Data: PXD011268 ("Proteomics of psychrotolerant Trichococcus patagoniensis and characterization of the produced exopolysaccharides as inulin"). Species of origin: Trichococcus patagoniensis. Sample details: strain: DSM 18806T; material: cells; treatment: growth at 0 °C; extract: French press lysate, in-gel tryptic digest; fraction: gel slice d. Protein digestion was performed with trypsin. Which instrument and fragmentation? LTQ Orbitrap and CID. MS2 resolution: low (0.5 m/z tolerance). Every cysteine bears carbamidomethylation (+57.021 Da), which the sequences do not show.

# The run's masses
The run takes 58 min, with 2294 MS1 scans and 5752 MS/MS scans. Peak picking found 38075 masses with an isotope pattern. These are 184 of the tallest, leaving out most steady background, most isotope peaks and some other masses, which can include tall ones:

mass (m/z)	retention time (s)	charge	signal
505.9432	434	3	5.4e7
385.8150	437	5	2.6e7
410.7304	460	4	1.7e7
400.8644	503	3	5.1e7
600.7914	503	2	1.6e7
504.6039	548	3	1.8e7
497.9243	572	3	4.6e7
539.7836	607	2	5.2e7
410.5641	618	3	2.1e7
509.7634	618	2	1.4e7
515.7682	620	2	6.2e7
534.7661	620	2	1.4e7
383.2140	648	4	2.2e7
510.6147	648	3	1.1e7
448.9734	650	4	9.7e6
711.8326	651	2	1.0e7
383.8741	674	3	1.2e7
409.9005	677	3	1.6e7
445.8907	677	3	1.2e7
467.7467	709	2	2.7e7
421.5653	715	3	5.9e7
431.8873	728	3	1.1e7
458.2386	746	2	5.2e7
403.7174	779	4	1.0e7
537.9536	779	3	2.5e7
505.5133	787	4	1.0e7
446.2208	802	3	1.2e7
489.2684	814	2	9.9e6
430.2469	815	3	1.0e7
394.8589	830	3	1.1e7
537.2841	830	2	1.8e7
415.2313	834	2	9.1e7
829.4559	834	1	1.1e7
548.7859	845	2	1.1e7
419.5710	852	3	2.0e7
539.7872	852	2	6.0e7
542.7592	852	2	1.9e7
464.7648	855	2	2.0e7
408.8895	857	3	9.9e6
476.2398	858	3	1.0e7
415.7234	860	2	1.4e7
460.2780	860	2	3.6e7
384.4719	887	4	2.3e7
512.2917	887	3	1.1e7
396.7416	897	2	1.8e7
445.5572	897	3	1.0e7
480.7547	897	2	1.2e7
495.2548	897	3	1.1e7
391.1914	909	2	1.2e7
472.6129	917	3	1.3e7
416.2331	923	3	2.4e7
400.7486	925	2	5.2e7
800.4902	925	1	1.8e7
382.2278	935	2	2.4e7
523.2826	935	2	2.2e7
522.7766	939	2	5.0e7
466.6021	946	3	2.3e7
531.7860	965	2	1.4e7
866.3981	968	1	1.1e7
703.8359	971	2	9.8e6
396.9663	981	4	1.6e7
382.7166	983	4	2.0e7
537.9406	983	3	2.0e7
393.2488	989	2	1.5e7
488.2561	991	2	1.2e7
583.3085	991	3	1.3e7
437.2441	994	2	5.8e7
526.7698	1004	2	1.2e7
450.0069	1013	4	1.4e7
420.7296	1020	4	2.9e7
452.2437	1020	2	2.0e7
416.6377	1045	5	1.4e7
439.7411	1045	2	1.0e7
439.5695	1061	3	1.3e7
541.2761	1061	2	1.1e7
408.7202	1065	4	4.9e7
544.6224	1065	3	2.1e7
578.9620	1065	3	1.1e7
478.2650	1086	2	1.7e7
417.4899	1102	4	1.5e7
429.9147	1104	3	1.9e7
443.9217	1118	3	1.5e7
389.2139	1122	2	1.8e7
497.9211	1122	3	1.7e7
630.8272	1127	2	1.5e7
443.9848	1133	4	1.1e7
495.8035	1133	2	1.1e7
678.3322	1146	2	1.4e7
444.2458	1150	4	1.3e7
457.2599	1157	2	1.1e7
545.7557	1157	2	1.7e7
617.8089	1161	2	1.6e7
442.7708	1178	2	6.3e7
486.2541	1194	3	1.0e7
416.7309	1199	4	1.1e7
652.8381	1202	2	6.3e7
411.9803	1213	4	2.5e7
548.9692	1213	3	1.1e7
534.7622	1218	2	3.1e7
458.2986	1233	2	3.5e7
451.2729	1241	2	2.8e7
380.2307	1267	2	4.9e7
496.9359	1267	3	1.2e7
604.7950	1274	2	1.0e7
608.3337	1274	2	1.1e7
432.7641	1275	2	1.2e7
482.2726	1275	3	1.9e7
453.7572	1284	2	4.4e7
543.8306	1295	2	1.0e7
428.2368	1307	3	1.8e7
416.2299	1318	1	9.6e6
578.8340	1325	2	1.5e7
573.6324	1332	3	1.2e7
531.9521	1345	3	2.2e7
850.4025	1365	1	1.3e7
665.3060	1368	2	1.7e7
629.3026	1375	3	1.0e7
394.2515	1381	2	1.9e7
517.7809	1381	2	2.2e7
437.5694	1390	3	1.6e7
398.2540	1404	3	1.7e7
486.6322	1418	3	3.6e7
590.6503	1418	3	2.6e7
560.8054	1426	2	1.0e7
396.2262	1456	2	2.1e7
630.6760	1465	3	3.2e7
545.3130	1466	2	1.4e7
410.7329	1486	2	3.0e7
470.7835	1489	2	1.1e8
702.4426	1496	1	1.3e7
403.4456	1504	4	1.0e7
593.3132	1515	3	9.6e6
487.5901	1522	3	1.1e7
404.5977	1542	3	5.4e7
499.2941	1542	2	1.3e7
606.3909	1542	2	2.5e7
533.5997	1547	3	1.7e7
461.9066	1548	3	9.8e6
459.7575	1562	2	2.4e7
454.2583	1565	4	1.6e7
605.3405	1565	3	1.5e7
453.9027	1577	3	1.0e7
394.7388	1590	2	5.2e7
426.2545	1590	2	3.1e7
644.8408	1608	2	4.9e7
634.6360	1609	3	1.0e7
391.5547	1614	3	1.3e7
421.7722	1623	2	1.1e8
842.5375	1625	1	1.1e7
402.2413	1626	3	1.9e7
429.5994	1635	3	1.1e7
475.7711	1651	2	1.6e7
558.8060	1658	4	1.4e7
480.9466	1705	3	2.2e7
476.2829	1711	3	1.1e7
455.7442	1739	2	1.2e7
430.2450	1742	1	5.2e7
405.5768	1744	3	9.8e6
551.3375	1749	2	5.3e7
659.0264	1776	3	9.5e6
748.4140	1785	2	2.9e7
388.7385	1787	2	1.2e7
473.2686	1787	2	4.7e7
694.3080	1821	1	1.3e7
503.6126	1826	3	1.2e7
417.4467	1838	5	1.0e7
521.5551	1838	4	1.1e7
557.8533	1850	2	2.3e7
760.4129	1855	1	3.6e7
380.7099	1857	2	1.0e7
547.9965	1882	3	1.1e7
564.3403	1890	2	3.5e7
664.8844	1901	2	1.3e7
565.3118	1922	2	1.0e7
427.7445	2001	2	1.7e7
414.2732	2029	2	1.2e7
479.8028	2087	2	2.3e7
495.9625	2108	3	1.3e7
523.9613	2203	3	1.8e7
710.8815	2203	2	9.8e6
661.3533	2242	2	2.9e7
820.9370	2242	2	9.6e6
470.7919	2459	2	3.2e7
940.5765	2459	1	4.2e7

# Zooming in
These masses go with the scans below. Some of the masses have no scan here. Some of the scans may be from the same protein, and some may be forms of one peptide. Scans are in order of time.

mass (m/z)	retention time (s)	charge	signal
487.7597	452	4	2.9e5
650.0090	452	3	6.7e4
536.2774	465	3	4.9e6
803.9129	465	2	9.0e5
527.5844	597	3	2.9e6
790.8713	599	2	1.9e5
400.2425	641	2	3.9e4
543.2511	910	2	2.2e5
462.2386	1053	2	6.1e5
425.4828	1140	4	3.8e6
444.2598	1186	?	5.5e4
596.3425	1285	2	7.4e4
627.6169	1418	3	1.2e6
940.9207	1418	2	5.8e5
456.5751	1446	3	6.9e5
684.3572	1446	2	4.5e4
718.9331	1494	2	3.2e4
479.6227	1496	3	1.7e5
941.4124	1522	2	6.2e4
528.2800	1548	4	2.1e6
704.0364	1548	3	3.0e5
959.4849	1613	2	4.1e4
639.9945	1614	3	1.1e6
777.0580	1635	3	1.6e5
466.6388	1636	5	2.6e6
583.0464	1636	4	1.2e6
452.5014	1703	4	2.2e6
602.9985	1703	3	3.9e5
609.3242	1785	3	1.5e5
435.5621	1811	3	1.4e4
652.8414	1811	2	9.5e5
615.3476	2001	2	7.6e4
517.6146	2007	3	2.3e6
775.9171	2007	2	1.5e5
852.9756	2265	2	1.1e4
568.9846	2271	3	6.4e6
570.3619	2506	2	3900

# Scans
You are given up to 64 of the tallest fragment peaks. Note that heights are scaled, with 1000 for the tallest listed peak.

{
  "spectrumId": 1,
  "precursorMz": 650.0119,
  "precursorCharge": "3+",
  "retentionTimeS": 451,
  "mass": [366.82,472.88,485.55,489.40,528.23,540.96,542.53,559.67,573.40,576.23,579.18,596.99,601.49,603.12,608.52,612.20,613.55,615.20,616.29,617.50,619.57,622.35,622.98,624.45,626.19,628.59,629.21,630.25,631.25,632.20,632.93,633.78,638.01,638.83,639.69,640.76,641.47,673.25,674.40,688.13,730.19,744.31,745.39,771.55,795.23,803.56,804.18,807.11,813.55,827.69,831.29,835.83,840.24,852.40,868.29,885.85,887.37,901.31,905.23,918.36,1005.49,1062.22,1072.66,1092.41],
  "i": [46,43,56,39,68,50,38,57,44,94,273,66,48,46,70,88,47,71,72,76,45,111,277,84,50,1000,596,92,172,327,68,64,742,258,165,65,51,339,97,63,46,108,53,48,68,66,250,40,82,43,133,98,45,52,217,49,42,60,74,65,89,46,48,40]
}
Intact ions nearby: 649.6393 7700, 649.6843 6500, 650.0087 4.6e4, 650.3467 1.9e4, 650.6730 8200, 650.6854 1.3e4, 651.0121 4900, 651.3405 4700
Rank 1: NVKM[Oxidation]AKPASSSSAPTQTVK - 0.99
Explained peaks: 576.23 [y5] | 673.25 [y6] | 744.31 [y7] | 831.29 [y8] | 918.36 [y9] | 1005.49 [y10] | 1092.41 [y11] | 631.25 [y13(2+)] | 804.18 [y16(2+)] | 868.29 [y17(2+)] | 579.18 [y17(3+)] | 612.20 [y18(3+)] | 638.01 [b13(2+)] | 629.21 [b13-H2O(2+)] | 674.40 [y6 13C] | 745.39 [y7 13C]

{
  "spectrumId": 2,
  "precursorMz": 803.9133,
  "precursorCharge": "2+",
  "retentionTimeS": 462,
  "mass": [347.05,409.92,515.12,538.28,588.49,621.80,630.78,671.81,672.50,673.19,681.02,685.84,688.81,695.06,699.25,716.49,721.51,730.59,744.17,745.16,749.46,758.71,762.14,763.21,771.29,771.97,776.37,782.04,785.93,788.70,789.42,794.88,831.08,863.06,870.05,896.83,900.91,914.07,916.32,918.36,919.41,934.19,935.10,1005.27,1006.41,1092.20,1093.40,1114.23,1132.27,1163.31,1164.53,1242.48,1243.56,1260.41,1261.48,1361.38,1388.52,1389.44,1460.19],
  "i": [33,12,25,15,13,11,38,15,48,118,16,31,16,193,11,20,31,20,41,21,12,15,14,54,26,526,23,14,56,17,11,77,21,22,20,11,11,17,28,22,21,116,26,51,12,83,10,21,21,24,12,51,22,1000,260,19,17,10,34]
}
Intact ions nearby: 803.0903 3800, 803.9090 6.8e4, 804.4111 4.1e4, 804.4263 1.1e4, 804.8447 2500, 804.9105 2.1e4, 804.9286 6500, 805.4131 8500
Against scan 1, the neutral mass is about 341.20 Da lighter. The peaks in common include that scan's y6, y7, y8, y9, y10 and y11.
Rank 1: M[Oxidation]AKPASSSSAPTQTVK - 0.99
Explained peaks: 673.19 [y6] | 744.17 [y7] | 831.08 [y8] | 918.36 [y9] | 1005.27 [y10] | 1092.20 [y11] | 1163.31 [y12] | 695.06 [y14(2+)] | 515.12 [b5] | 776.37 [b8] | 863.06 [b9] | 934.19 [b10] | 1132.27 [b12] | 916.32 [b10-H2O] | 1114.23 [b12-H2O] | 1260.41 [y13 or b13] | 794.88 [parent-H2O(2+)] | 745.16 [y7 13C] | 935.10 [b10 13C] | 1006.41 [y10 13C] | 1093.40 [y11 13C]

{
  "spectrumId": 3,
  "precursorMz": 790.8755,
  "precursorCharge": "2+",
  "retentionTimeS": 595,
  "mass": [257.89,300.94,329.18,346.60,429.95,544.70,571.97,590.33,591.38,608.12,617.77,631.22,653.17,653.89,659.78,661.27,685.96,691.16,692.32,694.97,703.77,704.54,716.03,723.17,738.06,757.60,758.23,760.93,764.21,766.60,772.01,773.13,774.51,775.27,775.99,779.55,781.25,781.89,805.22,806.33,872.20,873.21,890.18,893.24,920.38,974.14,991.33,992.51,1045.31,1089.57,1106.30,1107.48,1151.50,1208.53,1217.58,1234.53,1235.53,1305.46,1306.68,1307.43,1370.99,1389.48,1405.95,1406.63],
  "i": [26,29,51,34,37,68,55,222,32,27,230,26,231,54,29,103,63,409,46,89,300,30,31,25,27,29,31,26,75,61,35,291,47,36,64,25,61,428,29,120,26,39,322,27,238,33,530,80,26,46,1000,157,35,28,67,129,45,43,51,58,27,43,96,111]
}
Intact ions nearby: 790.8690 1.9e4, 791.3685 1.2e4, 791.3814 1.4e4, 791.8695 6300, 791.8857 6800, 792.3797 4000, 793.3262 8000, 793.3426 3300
Rank 1: SSTAKDANDTCGVVR - 0.99
Explained peaks: 691.16 [y6] | 806.33 [y7] | 920.38 [y8] | 991.33 [y9] | 1106.30 [y10] | 1234.53 [y11] | 617.77 [y11(2+)] | 1305.46 [y12] | 653.17 [y12(2+)] | 661.27 [b7] | 890.18 [b9] | 1151.50 [b11] | 1208.53 [b12] | 1307.43 [b13] | 1217.58 [y11-NH3] | 329.18 [b4-H2O] | 758.23 [b8-NH3] | 872.20 [b9-H2O] | 873.21 [b9-NH3] | 590.33 [y5 or b6] | 694.97 [y13-H2O(2+) or b14-H2O(2+)] | 703.77 [y13(2+) or b14(2+)] | 1406.63 [y13 or b14] | 781.89 [parent-H2O(2+)] | 692.32 [y6 13C] | 992.51 [y9 13C] | 1107.48 [y10 13C] | 1235.53 [y11 13C]

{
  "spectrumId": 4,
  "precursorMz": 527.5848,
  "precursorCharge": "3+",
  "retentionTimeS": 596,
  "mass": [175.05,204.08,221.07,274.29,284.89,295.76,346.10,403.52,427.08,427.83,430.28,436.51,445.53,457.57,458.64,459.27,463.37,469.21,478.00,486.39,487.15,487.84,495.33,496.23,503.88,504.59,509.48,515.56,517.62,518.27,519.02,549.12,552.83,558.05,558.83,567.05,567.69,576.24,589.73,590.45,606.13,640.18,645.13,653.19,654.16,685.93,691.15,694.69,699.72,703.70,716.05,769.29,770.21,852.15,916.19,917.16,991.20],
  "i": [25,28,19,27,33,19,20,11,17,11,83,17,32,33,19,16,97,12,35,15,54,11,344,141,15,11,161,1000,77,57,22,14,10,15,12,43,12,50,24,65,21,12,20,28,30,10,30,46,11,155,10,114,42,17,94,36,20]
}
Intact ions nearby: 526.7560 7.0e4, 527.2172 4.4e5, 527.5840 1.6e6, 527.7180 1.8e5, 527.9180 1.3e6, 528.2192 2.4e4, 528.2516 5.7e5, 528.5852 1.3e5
Rank 1: SSTAKDANDTCGVVR - 0.99
Explained peaks: 274.29 [y2] | 430.28 [y4] | 576.24 [b11(2+)] | 703.70 [b14(2+) or y13(2+)]

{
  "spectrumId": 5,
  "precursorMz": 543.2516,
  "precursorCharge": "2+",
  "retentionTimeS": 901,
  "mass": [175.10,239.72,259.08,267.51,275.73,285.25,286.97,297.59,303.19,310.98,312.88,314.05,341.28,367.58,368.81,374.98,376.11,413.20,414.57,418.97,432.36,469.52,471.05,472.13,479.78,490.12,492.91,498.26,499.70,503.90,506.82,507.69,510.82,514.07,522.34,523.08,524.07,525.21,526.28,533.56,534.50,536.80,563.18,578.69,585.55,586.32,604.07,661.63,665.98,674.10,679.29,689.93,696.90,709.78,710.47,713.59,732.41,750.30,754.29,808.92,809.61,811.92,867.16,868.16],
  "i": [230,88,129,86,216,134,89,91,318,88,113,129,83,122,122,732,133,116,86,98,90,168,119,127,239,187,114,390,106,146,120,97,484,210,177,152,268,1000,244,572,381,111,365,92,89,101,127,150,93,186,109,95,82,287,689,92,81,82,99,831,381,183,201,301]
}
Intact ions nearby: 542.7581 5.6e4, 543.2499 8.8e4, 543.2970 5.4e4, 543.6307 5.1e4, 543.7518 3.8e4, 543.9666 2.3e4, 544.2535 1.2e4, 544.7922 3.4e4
Rank 1: unidentified

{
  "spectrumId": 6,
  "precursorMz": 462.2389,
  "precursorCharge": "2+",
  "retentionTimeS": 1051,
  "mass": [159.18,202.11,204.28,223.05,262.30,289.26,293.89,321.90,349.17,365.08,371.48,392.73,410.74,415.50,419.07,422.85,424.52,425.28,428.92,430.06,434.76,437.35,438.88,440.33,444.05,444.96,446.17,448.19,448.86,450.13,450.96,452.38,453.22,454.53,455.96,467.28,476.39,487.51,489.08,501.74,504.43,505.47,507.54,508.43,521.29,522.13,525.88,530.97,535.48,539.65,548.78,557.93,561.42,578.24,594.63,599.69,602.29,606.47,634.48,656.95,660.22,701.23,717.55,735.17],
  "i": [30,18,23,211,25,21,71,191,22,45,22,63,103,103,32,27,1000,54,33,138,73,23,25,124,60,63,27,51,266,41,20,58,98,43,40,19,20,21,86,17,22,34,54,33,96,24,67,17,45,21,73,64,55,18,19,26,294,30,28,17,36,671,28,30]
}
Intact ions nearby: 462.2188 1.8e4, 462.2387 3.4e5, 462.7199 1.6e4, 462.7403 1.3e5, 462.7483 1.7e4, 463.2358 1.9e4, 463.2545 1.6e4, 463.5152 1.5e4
Rank 1: KCSIIVM[Oxidation]G - 0.75
Explained peaks: 223.05 [y2] | 321.90 [y3] | 489.08 [b4] | 602.29 [b5] | 701.23 [b6] | 424.52 [b7(2+)] | 453.22 [parent-H2O(2+)]

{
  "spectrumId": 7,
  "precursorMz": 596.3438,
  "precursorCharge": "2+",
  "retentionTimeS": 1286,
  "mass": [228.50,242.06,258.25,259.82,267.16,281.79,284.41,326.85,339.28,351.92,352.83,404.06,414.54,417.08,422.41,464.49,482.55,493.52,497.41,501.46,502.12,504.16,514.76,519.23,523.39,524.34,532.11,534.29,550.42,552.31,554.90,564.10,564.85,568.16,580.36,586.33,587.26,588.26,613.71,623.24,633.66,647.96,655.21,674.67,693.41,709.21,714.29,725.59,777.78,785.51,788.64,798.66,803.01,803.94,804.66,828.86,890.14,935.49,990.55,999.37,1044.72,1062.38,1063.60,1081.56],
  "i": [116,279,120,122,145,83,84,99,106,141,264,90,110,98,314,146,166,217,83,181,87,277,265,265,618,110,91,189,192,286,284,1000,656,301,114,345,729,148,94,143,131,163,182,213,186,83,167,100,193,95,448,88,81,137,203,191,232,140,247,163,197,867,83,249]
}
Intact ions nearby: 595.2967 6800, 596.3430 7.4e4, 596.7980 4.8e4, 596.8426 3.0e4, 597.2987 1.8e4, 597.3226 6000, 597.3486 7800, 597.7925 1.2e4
Rank 1: no peptide assigned

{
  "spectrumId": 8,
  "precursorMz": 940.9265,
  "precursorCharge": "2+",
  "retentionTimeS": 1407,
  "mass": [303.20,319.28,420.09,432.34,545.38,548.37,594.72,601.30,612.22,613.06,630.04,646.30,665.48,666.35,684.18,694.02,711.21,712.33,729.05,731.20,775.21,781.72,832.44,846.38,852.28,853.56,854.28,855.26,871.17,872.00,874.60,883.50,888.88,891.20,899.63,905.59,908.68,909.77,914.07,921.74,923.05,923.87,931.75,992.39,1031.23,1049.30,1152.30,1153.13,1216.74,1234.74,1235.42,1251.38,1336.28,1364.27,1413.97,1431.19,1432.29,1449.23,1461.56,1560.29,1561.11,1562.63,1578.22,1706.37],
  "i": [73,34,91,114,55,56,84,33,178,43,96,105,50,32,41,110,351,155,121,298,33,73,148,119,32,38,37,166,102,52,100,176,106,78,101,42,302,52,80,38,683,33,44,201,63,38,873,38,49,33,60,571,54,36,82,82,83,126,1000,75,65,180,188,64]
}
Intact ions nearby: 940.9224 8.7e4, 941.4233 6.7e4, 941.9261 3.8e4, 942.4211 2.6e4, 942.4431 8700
Rank 1: NGM[Oxidation]TPIVCCGETLEQR - 0.99
Explained peaks: 303.20 [y2] | 432.34 [y3] | 545.38 [y4] | 646.30 [y5] | 775.21 [y6] | 832.44 [y7] | 992.39 [y8] | 1152.30 [y9] | 1251.38 [y10] | 1461.56 [y12] | 731.20 [y12(2+)] | 1562.63 [y13] | 781.72 [y13(2+)] | 855.26 [y14(2+)] | 420.09 [b4] | 630.04 [b6] | 729.05 [b7] | 1049.30 [b9] | 1235.42 [b11] | 1336.28 [b12] | 846.38 [y14-H2O(2+)] | 612.22 [b6-H2O] | 711.21 [b7-H2O] | 871.17 [b8-H2O] | 1031.23 [b9-H2O] | 931.75 [parent-H2O(2+)] | 872.00 [b8-H2O 13C] | 1153.13 [y9 13C]

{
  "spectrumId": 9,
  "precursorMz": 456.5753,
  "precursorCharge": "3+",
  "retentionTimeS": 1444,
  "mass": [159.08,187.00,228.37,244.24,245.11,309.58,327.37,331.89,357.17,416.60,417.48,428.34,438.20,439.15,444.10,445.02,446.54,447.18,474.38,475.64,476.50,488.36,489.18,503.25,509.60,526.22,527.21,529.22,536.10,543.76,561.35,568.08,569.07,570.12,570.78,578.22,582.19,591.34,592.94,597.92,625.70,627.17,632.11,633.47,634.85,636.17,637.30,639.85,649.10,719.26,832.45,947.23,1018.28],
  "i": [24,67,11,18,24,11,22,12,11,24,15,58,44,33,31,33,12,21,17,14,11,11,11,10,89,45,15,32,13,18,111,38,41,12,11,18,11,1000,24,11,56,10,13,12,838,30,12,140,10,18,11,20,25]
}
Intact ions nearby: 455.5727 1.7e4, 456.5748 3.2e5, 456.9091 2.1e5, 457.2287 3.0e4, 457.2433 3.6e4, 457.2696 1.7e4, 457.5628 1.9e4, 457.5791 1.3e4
Rank 1: VSYADITEDVKK - 0.99
Explained peaks: 245.11 [y4(2+)] | 416.60 [y7(2+)] | 947.23 [y8] | 1018.28 [y9] | 509.60 [y9(2+)] | 591.34 [y10(2+)] | 634.85 [y11(2+)] | 187.00 [b2] | 625.70 [y11-H2O(2+)]

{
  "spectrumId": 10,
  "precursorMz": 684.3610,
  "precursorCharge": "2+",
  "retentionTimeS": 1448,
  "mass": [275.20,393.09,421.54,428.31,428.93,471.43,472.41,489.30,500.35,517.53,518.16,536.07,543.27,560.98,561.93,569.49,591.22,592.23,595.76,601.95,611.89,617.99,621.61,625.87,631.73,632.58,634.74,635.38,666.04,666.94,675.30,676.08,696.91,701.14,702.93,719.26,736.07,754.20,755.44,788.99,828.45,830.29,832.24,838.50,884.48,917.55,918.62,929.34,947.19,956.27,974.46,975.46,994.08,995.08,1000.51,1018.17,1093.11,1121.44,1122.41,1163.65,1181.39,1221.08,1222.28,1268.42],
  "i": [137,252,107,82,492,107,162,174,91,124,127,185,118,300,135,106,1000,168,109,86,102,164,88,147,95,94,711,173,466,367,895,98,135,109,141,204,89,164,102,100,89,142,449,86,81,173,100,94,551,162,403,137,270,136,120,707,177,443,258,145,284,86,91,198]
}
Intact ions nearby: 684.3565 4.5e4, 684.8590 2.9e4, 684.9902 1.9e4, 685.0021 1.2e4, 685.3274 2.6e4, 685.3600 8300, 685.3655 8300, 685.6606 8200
Same neutral mass as scan 9, at another charge and at about the same time. Shared peaks include that scan's y8, y9, y10(2+) and y11(2+).
Rank 1: VSYADITEDVKK - 0.99
Explained peaks: 275.20 [y2] | 489.30 [y4] | 617.99 [y5] | 719.26 [y6] | 832.24 [y7] | 947.19 [y8] | 1018.17 [y9] | 1181.39 [y10] | 591.22 [y10(2+)] | 1268.42 [y11] | 634.74 [y11(2+)] | 536.07 [b5] | 994.08 [b9] | 1093.11 [b10] | 701.14 [y6-H2O] | 518.16 [b5-H2O] | 393.09 [a4] | 675.30 [parent-H2O(2+)] | 995.08 [b9 13C]

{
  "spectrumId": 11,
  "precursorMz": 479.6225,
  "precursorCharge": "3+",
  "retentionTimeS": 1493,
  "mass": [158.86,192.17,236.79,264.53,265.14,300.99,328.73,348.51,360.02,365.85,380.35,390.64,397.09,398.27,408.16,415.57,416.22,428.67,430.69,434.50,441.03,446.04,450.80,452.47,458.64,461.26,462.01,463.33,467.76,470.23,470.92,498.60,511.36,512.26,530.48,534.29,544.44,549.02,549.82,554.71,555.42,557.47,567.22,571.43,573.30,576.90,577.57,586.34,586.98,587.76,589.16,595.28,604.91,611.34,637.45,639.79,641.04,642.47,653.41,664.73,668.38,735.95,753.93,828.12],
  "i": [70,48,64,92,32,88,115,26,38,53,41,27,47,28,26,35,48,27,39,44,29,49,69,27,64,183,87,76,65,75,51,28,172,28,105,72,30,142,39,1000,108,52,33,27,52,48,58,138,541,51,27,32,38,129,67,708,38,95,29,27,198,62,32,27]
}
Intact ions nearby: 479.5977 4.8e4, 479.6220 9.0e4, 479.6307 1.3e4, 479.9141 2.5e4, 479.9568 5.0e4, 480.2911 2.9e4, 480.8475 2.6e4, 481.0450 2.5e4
Rank 1: TGGLSGPAIKPVAIR - 0.90
Explained peaks: 555.42 [y5] | 511.36 [y10(2+)] | 554.71 [y11(2+)] | 611.34 [y12(2+)] | 639.79 [y13(2+)] | 668.38 [y14(2+)] | 416.22 [b5]

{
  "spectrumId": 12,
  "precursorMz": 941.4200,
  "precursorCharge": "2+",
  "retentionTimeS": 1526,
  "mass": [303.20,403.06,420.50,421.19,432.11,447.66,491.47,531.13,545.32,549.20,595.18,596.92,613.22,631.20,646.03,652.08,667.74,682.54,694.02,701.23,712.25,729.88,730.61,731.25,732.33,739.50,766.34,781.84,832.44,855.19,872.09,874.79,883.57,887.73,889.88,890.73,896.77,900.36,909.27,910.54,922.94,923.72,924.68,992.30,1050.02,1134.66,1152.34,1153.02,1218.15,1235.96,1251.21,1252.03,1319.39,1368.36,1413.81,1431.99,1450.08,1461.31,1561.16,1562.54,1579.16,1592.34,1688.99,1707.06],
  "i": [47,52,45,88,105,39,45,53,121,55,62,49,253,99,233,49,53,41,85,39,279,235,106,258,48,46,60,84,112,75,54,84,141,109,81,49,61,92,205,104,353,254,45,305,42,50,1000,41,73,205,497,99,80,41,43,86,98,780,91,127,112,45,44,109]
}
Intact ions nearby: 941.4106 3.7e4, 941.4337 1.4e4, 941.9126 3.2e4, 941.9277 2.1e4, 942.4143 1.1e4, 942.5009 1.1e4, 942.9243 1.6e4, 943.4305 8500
Relative to scan 8, this peptide measures about 0.99 Da heavier. Shared peaks include that scan's y8, y9, y10, y12, y12(2+), y13, y13(2+) and y14(2+).
Rank 1: N[Deamidated]GM[Oxidation]TPIVCCGETLEQR - 0.98
Explained peaks: 303.20 [y2] | 432.11 [y3] | 545.32 [y4] | 646.03 [y5] | 832.44 [y7] | 992.30 [y8] | 1152.34 [y9] | 1251.21 [y10] | 682.54 [y11(2+)] | 1461.31 [y12] | 731.25 [y12(2+)] | 1562.54 [y13] | 781.84 [y13(2+)] | 855.19 [y14(2+)] | 421.19 [b4] | 631.20 [b6] | 874.79 [y15-H2O(2+)] | 403.06 [b4-H2O] | 613.22 [b6-H2O] | 712.25 [b7-H2O] | 872.09 [b8-H2O] | 1218.15 [b11-H2O] | 1319.39 [b12-H2O] | 1252.03 [y10 13C]

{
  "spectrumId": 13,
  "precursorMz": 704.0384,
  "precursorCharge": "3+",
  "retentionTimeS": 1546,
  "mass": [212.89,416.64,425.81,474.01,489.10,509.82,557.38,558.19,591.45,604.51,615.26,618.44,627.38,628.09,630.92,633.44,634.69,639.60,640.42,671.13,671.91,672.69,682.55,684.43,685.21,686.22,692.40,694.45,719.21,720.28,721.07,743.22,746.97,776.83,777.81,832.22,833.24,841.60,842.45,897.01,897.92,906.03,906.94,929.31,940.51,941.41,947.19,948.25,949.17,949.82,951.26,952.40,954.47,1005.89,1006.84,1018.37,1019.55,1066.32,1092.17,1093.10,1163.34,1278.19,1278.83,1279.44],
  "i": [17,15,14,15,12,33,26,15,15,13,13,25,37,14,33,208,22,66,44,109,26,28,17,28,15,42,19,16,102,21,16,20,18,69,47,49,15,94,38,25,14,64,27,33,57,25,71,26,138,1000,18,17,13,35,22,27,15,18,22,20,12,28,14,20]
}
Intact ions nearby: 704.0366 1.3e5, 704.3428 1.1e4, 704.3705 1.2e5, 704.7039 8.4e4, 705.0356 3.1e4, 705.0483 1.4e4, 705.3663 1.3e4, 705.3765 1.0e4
Compared with scan 10, the neutral mass is about 742.39 Da heavier. The peaks in common include scan 10's y6, y8, y9 and y11(2+).
Rank 1: VLSEEGKVSYADITEDVKK - 0.99
Explained peaks: 719.21 [y6] | 947.19 [y8] | 1018.37 [y9] | 509.82 [y9(2+)] | 634.69 [y11(2+)] | 684.43 [y12(2+)] | 776.83 [y14(2+)] | 841.60 [y15(2+)] | 906.03 [y16(2+)] | 949.82 [y17(2+)] | 633.44 [y17(3+)] | 1005.89 [y18(2+)] | 671.13 [y18(3+)] | 639.60 [b12(2+)] | 720.28 [y6 13C] | 948.25 [y8 13C] | 1019.55 [y9 13C]

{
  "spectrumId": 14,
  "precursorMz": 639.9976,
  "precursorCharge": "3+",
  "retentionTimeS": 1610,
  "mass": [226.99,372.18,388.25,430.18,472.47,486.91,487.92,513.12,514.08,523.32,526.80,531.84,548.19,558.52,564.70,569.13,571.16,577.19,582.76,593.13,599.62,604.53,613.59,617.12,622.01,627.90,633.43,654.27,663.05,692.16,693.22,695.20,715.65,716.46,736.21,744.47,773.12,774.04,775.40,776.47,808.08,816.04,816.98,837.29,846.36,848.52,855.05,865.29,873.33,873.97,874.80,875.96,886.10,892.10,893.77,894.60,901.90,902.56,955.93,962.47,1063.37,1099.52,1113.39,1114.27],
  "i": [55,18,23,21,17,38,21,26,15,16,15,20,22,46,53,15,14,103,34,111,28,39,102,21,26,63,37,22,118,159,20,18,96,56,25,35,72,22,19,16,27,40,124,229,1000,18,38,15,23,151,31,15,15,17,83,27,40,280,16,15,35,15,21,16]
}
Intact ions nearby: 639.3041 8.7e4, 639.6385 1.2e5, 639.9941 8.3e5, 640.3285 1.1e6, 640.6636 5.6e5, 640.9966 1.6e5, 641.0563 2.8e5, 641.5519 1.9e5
Rank 1: IIPDHVSAETYVYPGEK - 0.99
Explained peaks: 430.18 [y4] | 593.13 [y5] | 692.16 [y6] | 846.36 [y15(2+)] | 902.56 [y16(2+)] | 226.99 [b2] | 1063.37 [b10] | 893.77 [y16-H2O(2+)] | 663.05 [b12(2+) or y12-H2O(2+)] | 837.29 [y7-H2O or y15-H2O(2+)] | 693.22 [y6 13C]

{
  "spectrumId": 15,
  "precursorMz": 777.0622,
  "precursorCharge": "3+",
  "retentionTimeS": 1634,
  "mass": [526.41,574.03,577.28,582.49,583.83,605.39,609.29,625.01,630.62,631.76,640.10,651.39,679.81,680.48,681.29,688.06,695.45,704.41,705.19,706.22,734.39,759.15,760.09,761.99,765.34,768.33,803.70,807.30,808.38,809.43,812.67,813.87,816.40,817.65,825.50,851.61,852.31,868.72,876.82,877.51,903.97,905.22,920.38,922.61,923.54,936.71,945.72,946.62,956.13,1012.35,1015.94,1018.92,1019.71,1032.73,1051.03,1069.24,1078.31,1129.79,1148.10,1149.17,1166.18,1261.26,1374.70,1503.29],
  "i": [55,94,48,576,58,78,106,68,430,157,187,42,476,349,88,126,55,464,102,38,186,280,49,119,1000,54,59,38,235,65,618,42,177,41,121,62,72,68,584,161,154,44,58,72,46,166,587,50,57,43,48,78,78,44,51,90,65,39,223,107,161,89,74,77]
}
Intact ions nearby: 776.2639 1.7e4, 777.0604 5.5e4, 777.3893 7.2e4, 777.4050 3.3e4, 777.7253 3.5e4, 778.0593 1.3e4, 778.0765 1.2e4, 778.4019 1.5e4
Rank 1: EYFHETDEDINKKAHAILR - 0.99
Explained peaks: 609.29 [y5] | 680.48 [y6] | 808.38 [y7] | 582.49 [y10(2+)] | 704.41 [y12(2+)] | 761.99 [y13(2+)] | 812.67 [y14(2+)] | 876.82 [y15(2+)] | 945.72 [y16(2+)] | 630.62 [y16(3+)] | 1018.92 [y17(2+)] | 679.81 [y17(3+)] | 734.39 [y18(3+)] | 577.28 [b4] | 807.30 [b6] | 1166.18 [b9] | 583.83 [b9(2+)] | 825.50 [b13(2+)] | 816.40 [b13-H2O(2+)] | 640.10 [y11(2+) or b10(2+)] | 688.06 [b5-H2O or b11-H2O(2+)] | 936.71 [y8 or y16-H2O(2+)] | 681.29 [y6 13C] | 809.43 [y7 13C]

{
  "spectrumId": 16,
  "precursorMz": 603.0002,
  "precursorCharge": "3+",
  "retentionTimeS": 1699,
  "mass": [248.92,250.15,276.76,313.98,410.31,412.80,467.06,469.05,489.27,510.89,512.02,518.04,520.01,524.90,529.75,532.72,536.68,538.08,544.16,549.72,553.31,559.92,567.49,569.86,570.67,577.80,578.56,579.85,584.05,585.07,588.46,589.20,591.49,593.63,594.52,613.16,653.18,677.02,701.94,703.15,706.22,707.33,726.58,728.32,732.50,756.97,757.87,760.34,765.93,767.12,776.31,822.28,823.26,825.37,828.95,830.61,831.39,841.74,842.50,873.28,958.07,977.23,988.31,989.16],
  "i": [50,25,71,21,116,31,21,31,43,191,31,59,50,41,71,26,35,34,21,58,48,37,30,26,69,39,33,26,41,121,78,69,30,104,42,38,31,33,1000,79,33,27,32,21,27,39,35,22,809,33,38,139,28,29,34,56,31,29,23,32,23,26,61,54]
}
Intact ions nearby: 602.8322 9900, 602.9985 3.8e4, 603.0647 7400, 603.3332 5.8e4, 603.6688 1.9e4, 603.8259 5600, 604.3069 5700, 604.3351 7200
Rank 1: YIKPELEDIQFRQK - 0.99
Explained peaks: 410.31 [y6(2+)] | 701.94 [y11(2+)] | 765.93 [y12(2+)] | 510.89 [y12(3+)]

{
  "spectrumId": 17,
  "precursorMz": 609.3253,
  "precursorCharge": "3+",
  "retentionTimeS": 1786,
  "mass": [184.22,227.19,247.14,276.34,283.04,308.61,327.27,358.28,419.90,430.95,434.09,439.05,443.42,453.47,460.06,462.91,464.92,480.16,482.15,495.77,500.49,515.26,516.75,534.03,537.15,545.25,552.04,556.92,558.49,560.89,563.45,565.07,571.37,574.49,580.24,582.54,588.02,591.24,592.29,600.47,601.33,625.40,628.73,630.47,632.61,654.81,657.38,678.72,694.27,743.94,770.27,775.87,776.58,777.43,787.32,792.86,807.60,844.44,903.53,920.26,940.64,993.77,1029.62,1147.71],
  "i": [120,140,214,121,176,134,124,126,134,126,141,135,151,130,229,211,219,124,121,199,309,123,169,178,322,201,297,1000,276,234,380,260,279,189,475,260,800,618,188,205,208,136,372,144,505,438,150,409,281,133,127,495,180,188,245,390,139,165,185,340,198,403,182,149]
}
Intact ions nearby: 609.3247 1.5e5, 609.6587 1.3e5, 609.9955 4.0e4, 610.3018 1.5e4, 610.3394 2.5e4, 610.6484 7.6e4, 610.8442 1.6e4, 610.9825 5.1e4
Rank 1: M[Oxidation]KYIKPELEDIQFR - 0.99
Explained peaks: 563.45 [y4] | 920.26 [y7] | 694.27 [y11(2+)] | 775.87 [y12(2+)] | 439.05 [b3] | 777.43 [b6] | 632.61 [b10(2+)] | 743.94 [b12-H2O(2+)]

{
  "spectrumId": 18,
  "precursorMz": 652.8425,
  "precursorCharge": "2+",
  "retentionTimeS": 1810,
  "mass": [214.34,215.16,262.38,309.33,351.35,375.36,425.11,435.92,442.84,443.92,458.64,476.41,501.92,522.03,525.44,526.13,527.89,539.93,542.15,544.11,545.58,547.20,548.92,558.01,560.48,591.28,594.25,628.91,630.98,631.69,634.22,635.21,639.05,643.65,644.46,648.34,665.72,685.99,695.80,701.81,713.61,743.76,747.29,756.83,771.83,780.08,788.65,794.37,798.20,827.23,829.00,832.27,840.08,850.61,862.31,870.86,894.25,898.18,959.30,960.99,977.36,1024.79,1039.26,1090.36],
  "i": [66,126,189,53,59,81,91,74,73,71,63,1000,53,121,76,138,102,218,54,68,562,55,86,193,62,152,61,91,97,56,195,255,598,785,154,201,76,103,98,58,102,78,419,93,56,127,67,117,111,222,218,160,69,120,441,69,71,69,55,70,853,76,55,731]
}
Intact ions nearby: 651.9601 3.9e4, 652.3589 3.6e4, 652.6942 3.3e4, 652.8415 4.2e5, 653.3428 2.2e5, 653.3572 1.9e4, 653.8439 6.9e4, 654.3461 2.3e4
Rank 1: LTIDDVGDTISR - 0.99
Explained peaks: 375.36 [y3] | 476.41 [y4] | 591.28 [y5] | 648.34 [y6] | 747.29 [y7] | 862.31 [y8] | 977.36 [y9] | 1090.36 [y10] | 545.58 [y10(2+)] | 215.16 [b2] | 558.01 [b5] | 959.30 [y9-H2O] | 425.11 [b4-H2O] | 643.65 [parent-H2O(2+)]

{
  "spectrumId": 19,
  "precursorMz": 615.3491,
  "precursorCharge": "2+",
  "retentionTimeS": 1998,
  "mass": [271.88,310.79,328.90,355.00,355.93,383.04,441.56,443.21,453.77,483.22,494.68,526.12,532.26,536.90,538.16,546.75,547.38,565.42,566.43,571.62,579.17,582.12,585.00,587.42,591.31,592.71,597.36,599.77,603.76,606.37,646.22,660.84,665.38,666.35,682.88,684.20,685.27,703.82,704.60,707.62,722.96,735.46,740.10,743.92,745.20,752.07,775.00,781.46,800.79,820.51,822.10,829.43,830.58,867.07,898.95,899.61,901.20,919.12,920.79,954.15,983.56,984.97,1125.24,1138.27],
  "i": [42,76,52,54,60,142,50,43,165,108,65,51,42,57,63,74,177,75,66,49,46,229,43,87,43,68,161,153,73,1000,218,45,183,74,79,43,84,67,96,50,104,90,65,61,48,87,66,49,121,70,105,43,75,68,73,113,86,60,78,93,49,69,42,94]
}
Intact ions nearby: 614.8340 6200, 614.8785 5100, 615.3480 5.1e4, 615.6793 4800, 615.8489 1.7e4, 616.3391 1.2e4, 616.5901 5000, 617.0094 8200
Rank 1: QSIAALVGVDTR - 0.99
Explained peaks: 547.38 [y5] | 646.22 [y6] | 901.20 [y9] | 328.90 [b3] | 954.15 [b10] | 383.04 [b4-NH3] | 665.38 [b7-H2O] | 443.21 [a5] | 606.37 [parent-H2O(2+)]

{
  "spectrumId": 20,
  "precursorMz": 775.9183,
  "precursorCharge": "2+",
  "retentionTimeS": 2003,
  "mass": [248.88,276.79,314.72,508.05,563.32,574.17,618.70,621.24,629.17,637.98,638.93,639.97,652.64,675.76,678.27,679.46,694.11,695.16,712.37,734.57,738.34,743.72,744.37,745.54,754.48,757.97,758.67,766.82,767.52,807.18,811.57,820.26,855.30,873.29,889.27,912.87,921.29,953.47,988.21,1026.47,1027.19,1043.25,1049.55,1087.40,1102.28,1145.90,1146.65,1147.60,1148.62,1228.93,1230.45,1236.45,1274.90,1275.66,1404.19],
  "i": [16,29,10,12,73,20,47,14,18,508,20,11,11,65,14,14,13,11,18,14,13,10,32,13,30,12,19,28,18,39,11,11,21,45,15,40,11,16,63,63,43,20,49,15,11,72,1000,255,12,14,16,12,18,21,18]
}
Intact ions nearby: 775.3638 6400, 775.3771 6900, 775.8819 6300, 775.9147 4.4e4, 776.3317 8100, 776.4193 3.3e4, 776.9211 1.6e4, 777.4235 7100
Rank 1: YIKPELEDIQFR - 0.99
Explained peaks: 563.32 [y4] | 807.18 [y6] | 1049.55 [y8] | 1146.65 [y9] | 637.98 [y10(2+)] | 744.37 [b6] | 873.29 [b7] | 988.21 [b8] | 855.30 [b7-H2O] | 766.82 [parent-H2O(2+)] | 745.54 [b6 13C] | 1147.60 [y9 13C]

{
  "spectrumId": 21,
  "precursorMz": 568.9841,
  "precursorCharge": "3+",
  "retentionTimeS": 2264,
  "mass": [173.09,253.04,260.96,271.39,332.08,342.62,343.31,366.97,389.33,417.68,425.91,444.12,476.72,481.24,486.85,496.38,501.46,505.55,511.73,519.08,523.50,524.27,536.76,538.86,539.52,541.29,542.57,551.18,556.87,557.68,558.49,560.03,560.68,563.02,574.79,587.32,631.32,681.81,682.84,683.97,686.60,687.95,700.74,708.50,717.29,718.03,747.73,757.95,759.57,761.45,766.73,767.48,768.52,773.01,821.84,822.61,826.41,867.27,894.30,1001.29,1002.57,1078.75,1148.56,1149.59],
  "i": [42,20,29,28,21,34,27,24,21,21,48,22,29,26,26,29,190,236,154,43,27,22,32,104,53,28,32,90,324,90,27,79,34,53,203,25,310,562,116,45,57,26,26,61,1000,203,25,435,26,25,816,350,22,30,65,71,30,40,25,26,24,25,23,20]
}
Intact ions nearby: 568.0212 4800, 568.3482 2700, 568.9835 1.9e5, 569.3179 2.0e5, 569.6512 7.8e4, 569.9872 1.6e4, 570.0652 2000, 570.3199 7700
Rank 1: ATVATIFGQEVADKVR - 0.90
Explained peaks: 501.46 [y9(2+)] | 1148.56 [y10] | 574.79 [y10(2+)] | 631.32 [y11(2+)] | 681.81 [y12(2+)] | 717.29 [y13(2+)] | 766.73 [y14(2+)] | 511.73 [y14(3+)] | 173.09 [b2] | 343.31 [b4] | 444.12 [b5] | 761.45 [b8] | 1149.59 [y10 13C]

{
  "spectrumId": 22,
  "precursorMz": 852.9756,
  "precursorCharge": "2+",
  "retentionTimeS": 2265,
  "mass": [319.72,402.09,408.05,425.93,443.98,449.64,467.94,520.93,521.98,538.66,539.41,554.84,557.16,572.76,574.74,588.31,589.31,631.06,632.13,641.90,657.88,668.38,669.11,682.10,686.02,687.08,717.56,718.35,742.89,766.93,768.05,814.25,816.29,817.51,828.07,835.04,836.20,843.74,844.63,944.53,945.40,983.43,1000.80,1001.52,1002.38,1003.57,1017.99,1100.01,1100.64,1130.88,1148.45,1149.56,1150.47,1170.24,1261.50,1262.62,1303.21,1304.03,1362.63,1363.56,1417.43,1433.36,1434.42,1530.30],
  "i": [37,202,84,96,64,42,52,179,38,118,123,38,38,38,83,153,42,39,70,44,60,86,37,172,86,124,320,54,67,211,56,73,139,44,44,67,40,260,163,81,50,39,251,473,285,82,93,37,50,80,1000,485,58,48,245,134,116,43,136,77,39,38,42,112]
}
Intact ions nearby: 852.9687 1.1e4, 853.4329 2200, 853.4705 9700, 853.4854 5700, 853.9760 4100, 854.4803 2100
The same neutral mass as scan 21, at another charge and at about the same time. Shared peaks include that scan's b5, y10, y10(2+), y13(2+) and y14(2+).
Rank 1: ATVATIFGQEVADKVR - 0.99
Explained peaks: 402.09 [y3] | 588.31 [y5] | 816.29 [y7] | 944.53 [y8] | 1001.52 [y9] | 1148.45 [y10] | 574.74 [y10(2+)] | 1261.50 [y11] | 1362.63 [y12] | 717.56 [y13(2+)] | 766.93 [y14(2+)] | 443.98 [b5] | 557.16 [b6] | 983.43 [y9-H2O] | 843.74 [parent-H2O(2+)] | 589.31 [y5 13C] | 945.40 [y8 13C] | 1002.38 [y9 13C] | 1149.56 [y10 13C] | 1262.62 [y11 13C] | 1363.56 [y12 13C]

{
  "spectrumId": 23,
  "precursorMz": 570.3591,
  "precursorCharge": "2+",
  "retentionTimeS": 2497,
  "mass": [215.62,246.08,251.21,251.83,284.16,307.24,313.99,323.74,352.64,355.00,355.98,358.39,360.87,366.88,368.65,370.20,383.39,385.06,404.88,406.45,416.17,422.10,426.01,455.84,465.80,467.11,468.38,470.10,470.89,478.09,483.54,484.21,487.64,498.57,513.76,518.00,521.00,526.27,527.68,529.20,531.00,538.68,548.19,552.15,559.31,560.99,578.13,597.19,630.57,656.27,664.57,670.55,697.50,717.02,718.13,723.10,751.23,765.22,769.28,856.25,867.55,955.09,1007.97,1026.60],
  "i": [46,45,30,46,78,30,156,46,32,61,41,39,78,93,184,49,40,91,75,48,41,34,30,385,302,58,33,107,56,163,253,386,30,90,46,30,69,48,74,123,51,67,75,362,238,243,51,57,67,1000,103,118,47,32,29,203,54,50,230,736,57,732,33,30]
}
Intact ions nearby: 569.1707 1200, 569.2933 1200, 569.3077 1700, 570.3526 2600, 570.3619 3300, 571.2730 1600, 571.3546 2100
Rank 1: LAVSLPGLELK - 0.99
Explained peaks: 559.31 [y5] | 656.27 [y6] | 769.28 [y7] | 385.06 [y7(2+)] | 856.25 [y8] | 955.09 [y9] | 478.09 [y9(2+)] | 1026.60 [y10] | 284.16 [b3] | 484.21 [b5] | 560.99 [parent-H2O(2+)]

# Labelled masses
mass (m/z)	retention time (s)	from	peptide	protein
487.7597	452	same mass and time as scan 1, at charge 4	NVKM[Oxidation]AKPASSSSAPTQTVK	yidC
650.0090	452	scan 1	NVKM[Oxidation]AKPASSSSAPTQTVK	yidC
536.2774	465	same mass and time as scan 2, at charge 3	M[Oxidation]AKPASSSSAPTQTVK	yidC
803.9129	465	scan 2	M[Oxidation]AKPASSSSAPTQTVK	yidC
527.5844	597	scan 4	SSTAKDANDTCGVVR	tpiA
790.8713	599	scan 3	SSTAKDANDTCGVVR	tpiA
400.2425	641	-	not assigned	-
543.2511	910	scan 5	not assigned	-
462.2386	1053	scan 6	KCSIIVM[Oxidation]G (uncertain)	Thiamine phosphate synthase YjbQ (UPF0047 family) (A0A2T5IJG0), if the peptide is right
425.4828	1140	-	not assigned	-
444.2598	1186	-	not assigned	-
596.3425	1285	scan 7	not assigned	-
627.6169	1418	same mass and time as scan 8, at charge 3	NGM[Oxidation]TPIVCCGETLEQR	tpiA
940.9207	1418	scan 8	NGM[Oxidation]TPIVCCGETLEQR	tpiA
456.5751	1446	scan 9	VSYADITEDVKK	Thiamine phosphate synthase YjbQ (UPF0047 family) (A0A2T5IJG0)
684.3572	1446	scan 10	VSYADITEDVKK	Thiamine phosphate synthase YjbQ (UPF0047 family) (A0A2T5IJG0)
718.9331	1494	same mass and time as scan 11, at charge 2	TGGLSGPAIKPVAIR	pyrD
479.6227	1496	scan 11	TGGLSGPAIKPVAIR	pyrD
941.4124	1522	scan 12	N[Deamidated]GM[Oxidation]TPIVCCGETLEQR	tpiA
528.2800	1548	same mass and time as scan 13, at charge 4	VLSEEGKVSYADITEDVKK	Thiamine phosphate synthase YjbQ (UPF0047 family) (A0A2T5IJG0)
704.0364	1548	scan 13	VLSEEGKVSYADITEDVKK	Thiamine phosphate synthase YjbQ (UPF0047 family) (A0A2T5IJG0)
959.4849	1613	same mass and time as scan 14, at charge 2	IIPDHVSAETYVYPGEK	Thiamine phosphate synthase YjbQ (UPF0047 family) (A0A2T5IJG0)
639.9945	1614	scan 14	IIPDHVSAETYVYPGEK	Thiamine phosphate synthase YjbQ (UPF0047 family) (A0A2T5IJG0)
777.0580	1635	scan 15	EYFHETDEDINKKAHAILR	tpiA
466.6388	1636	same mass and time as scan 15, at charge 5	EYFHETDEDINKKAHAILR	tpiA
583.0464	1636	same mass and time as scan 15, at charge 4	EYFHETDEDINKKAHAILR	tpiA
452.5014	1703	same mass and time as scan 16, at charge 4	YIKPELEDIQFRQK	yidC
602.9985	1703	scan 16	YIKPELEDIQFRQK	yidC
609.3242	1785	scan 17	M[Oxidation]KYIKPELEDIQFR	yidC
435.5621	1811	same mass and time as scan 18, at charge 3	LTIDDVGDTISR	pfkA
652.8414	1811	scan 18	LTIDDVGDTISR	pfkA
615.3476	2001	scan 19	QSIAALVGVDTR	ldh
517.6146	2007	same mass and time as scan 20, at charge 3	YIKPELEDIQFR	yidC
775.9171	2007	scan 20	YIKPELEDIQFR	yidC
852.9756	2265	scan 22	ATVATIFGQEVADKVR	tpiA
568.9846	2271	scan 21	ATVATIFGQEVADKVR	tpiA
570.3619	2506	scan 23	LAVSLPGLELK	pyrD

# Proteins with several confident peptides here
- Scans 1, 2, 16, 17 and 20: 5 peptides of Membrane protein insertase YidC (yidC, A0A2T5ILF0). These scans cover residues 93-108 and 271-289 of its 312 residues.
- Scans 3, 4, 8, 12, 15, 21 and 22: 4 peptides of Triosephosphate isomerase (tpiA, A0A2T5IN60). These scans cover residues 100-134 and 177-207 of its 251 residues.
- Scans 9, 10, 13 and 14: 3 peptides of Thiamine phosphate synthase YjbQ (UPF0047 family) (C8U37_11142, A0A2T5IJG0). These scans cover residues 10-28 and 79-95 of its 172 residues. Scan 6 may belong here too.
- Scans 11 and 23: 2 peptides of Dihydroorotate dehydrogenase (pyrD, A0A2T5IL19). These scans cover residues 4-14 and 212-226 of its 309 residues.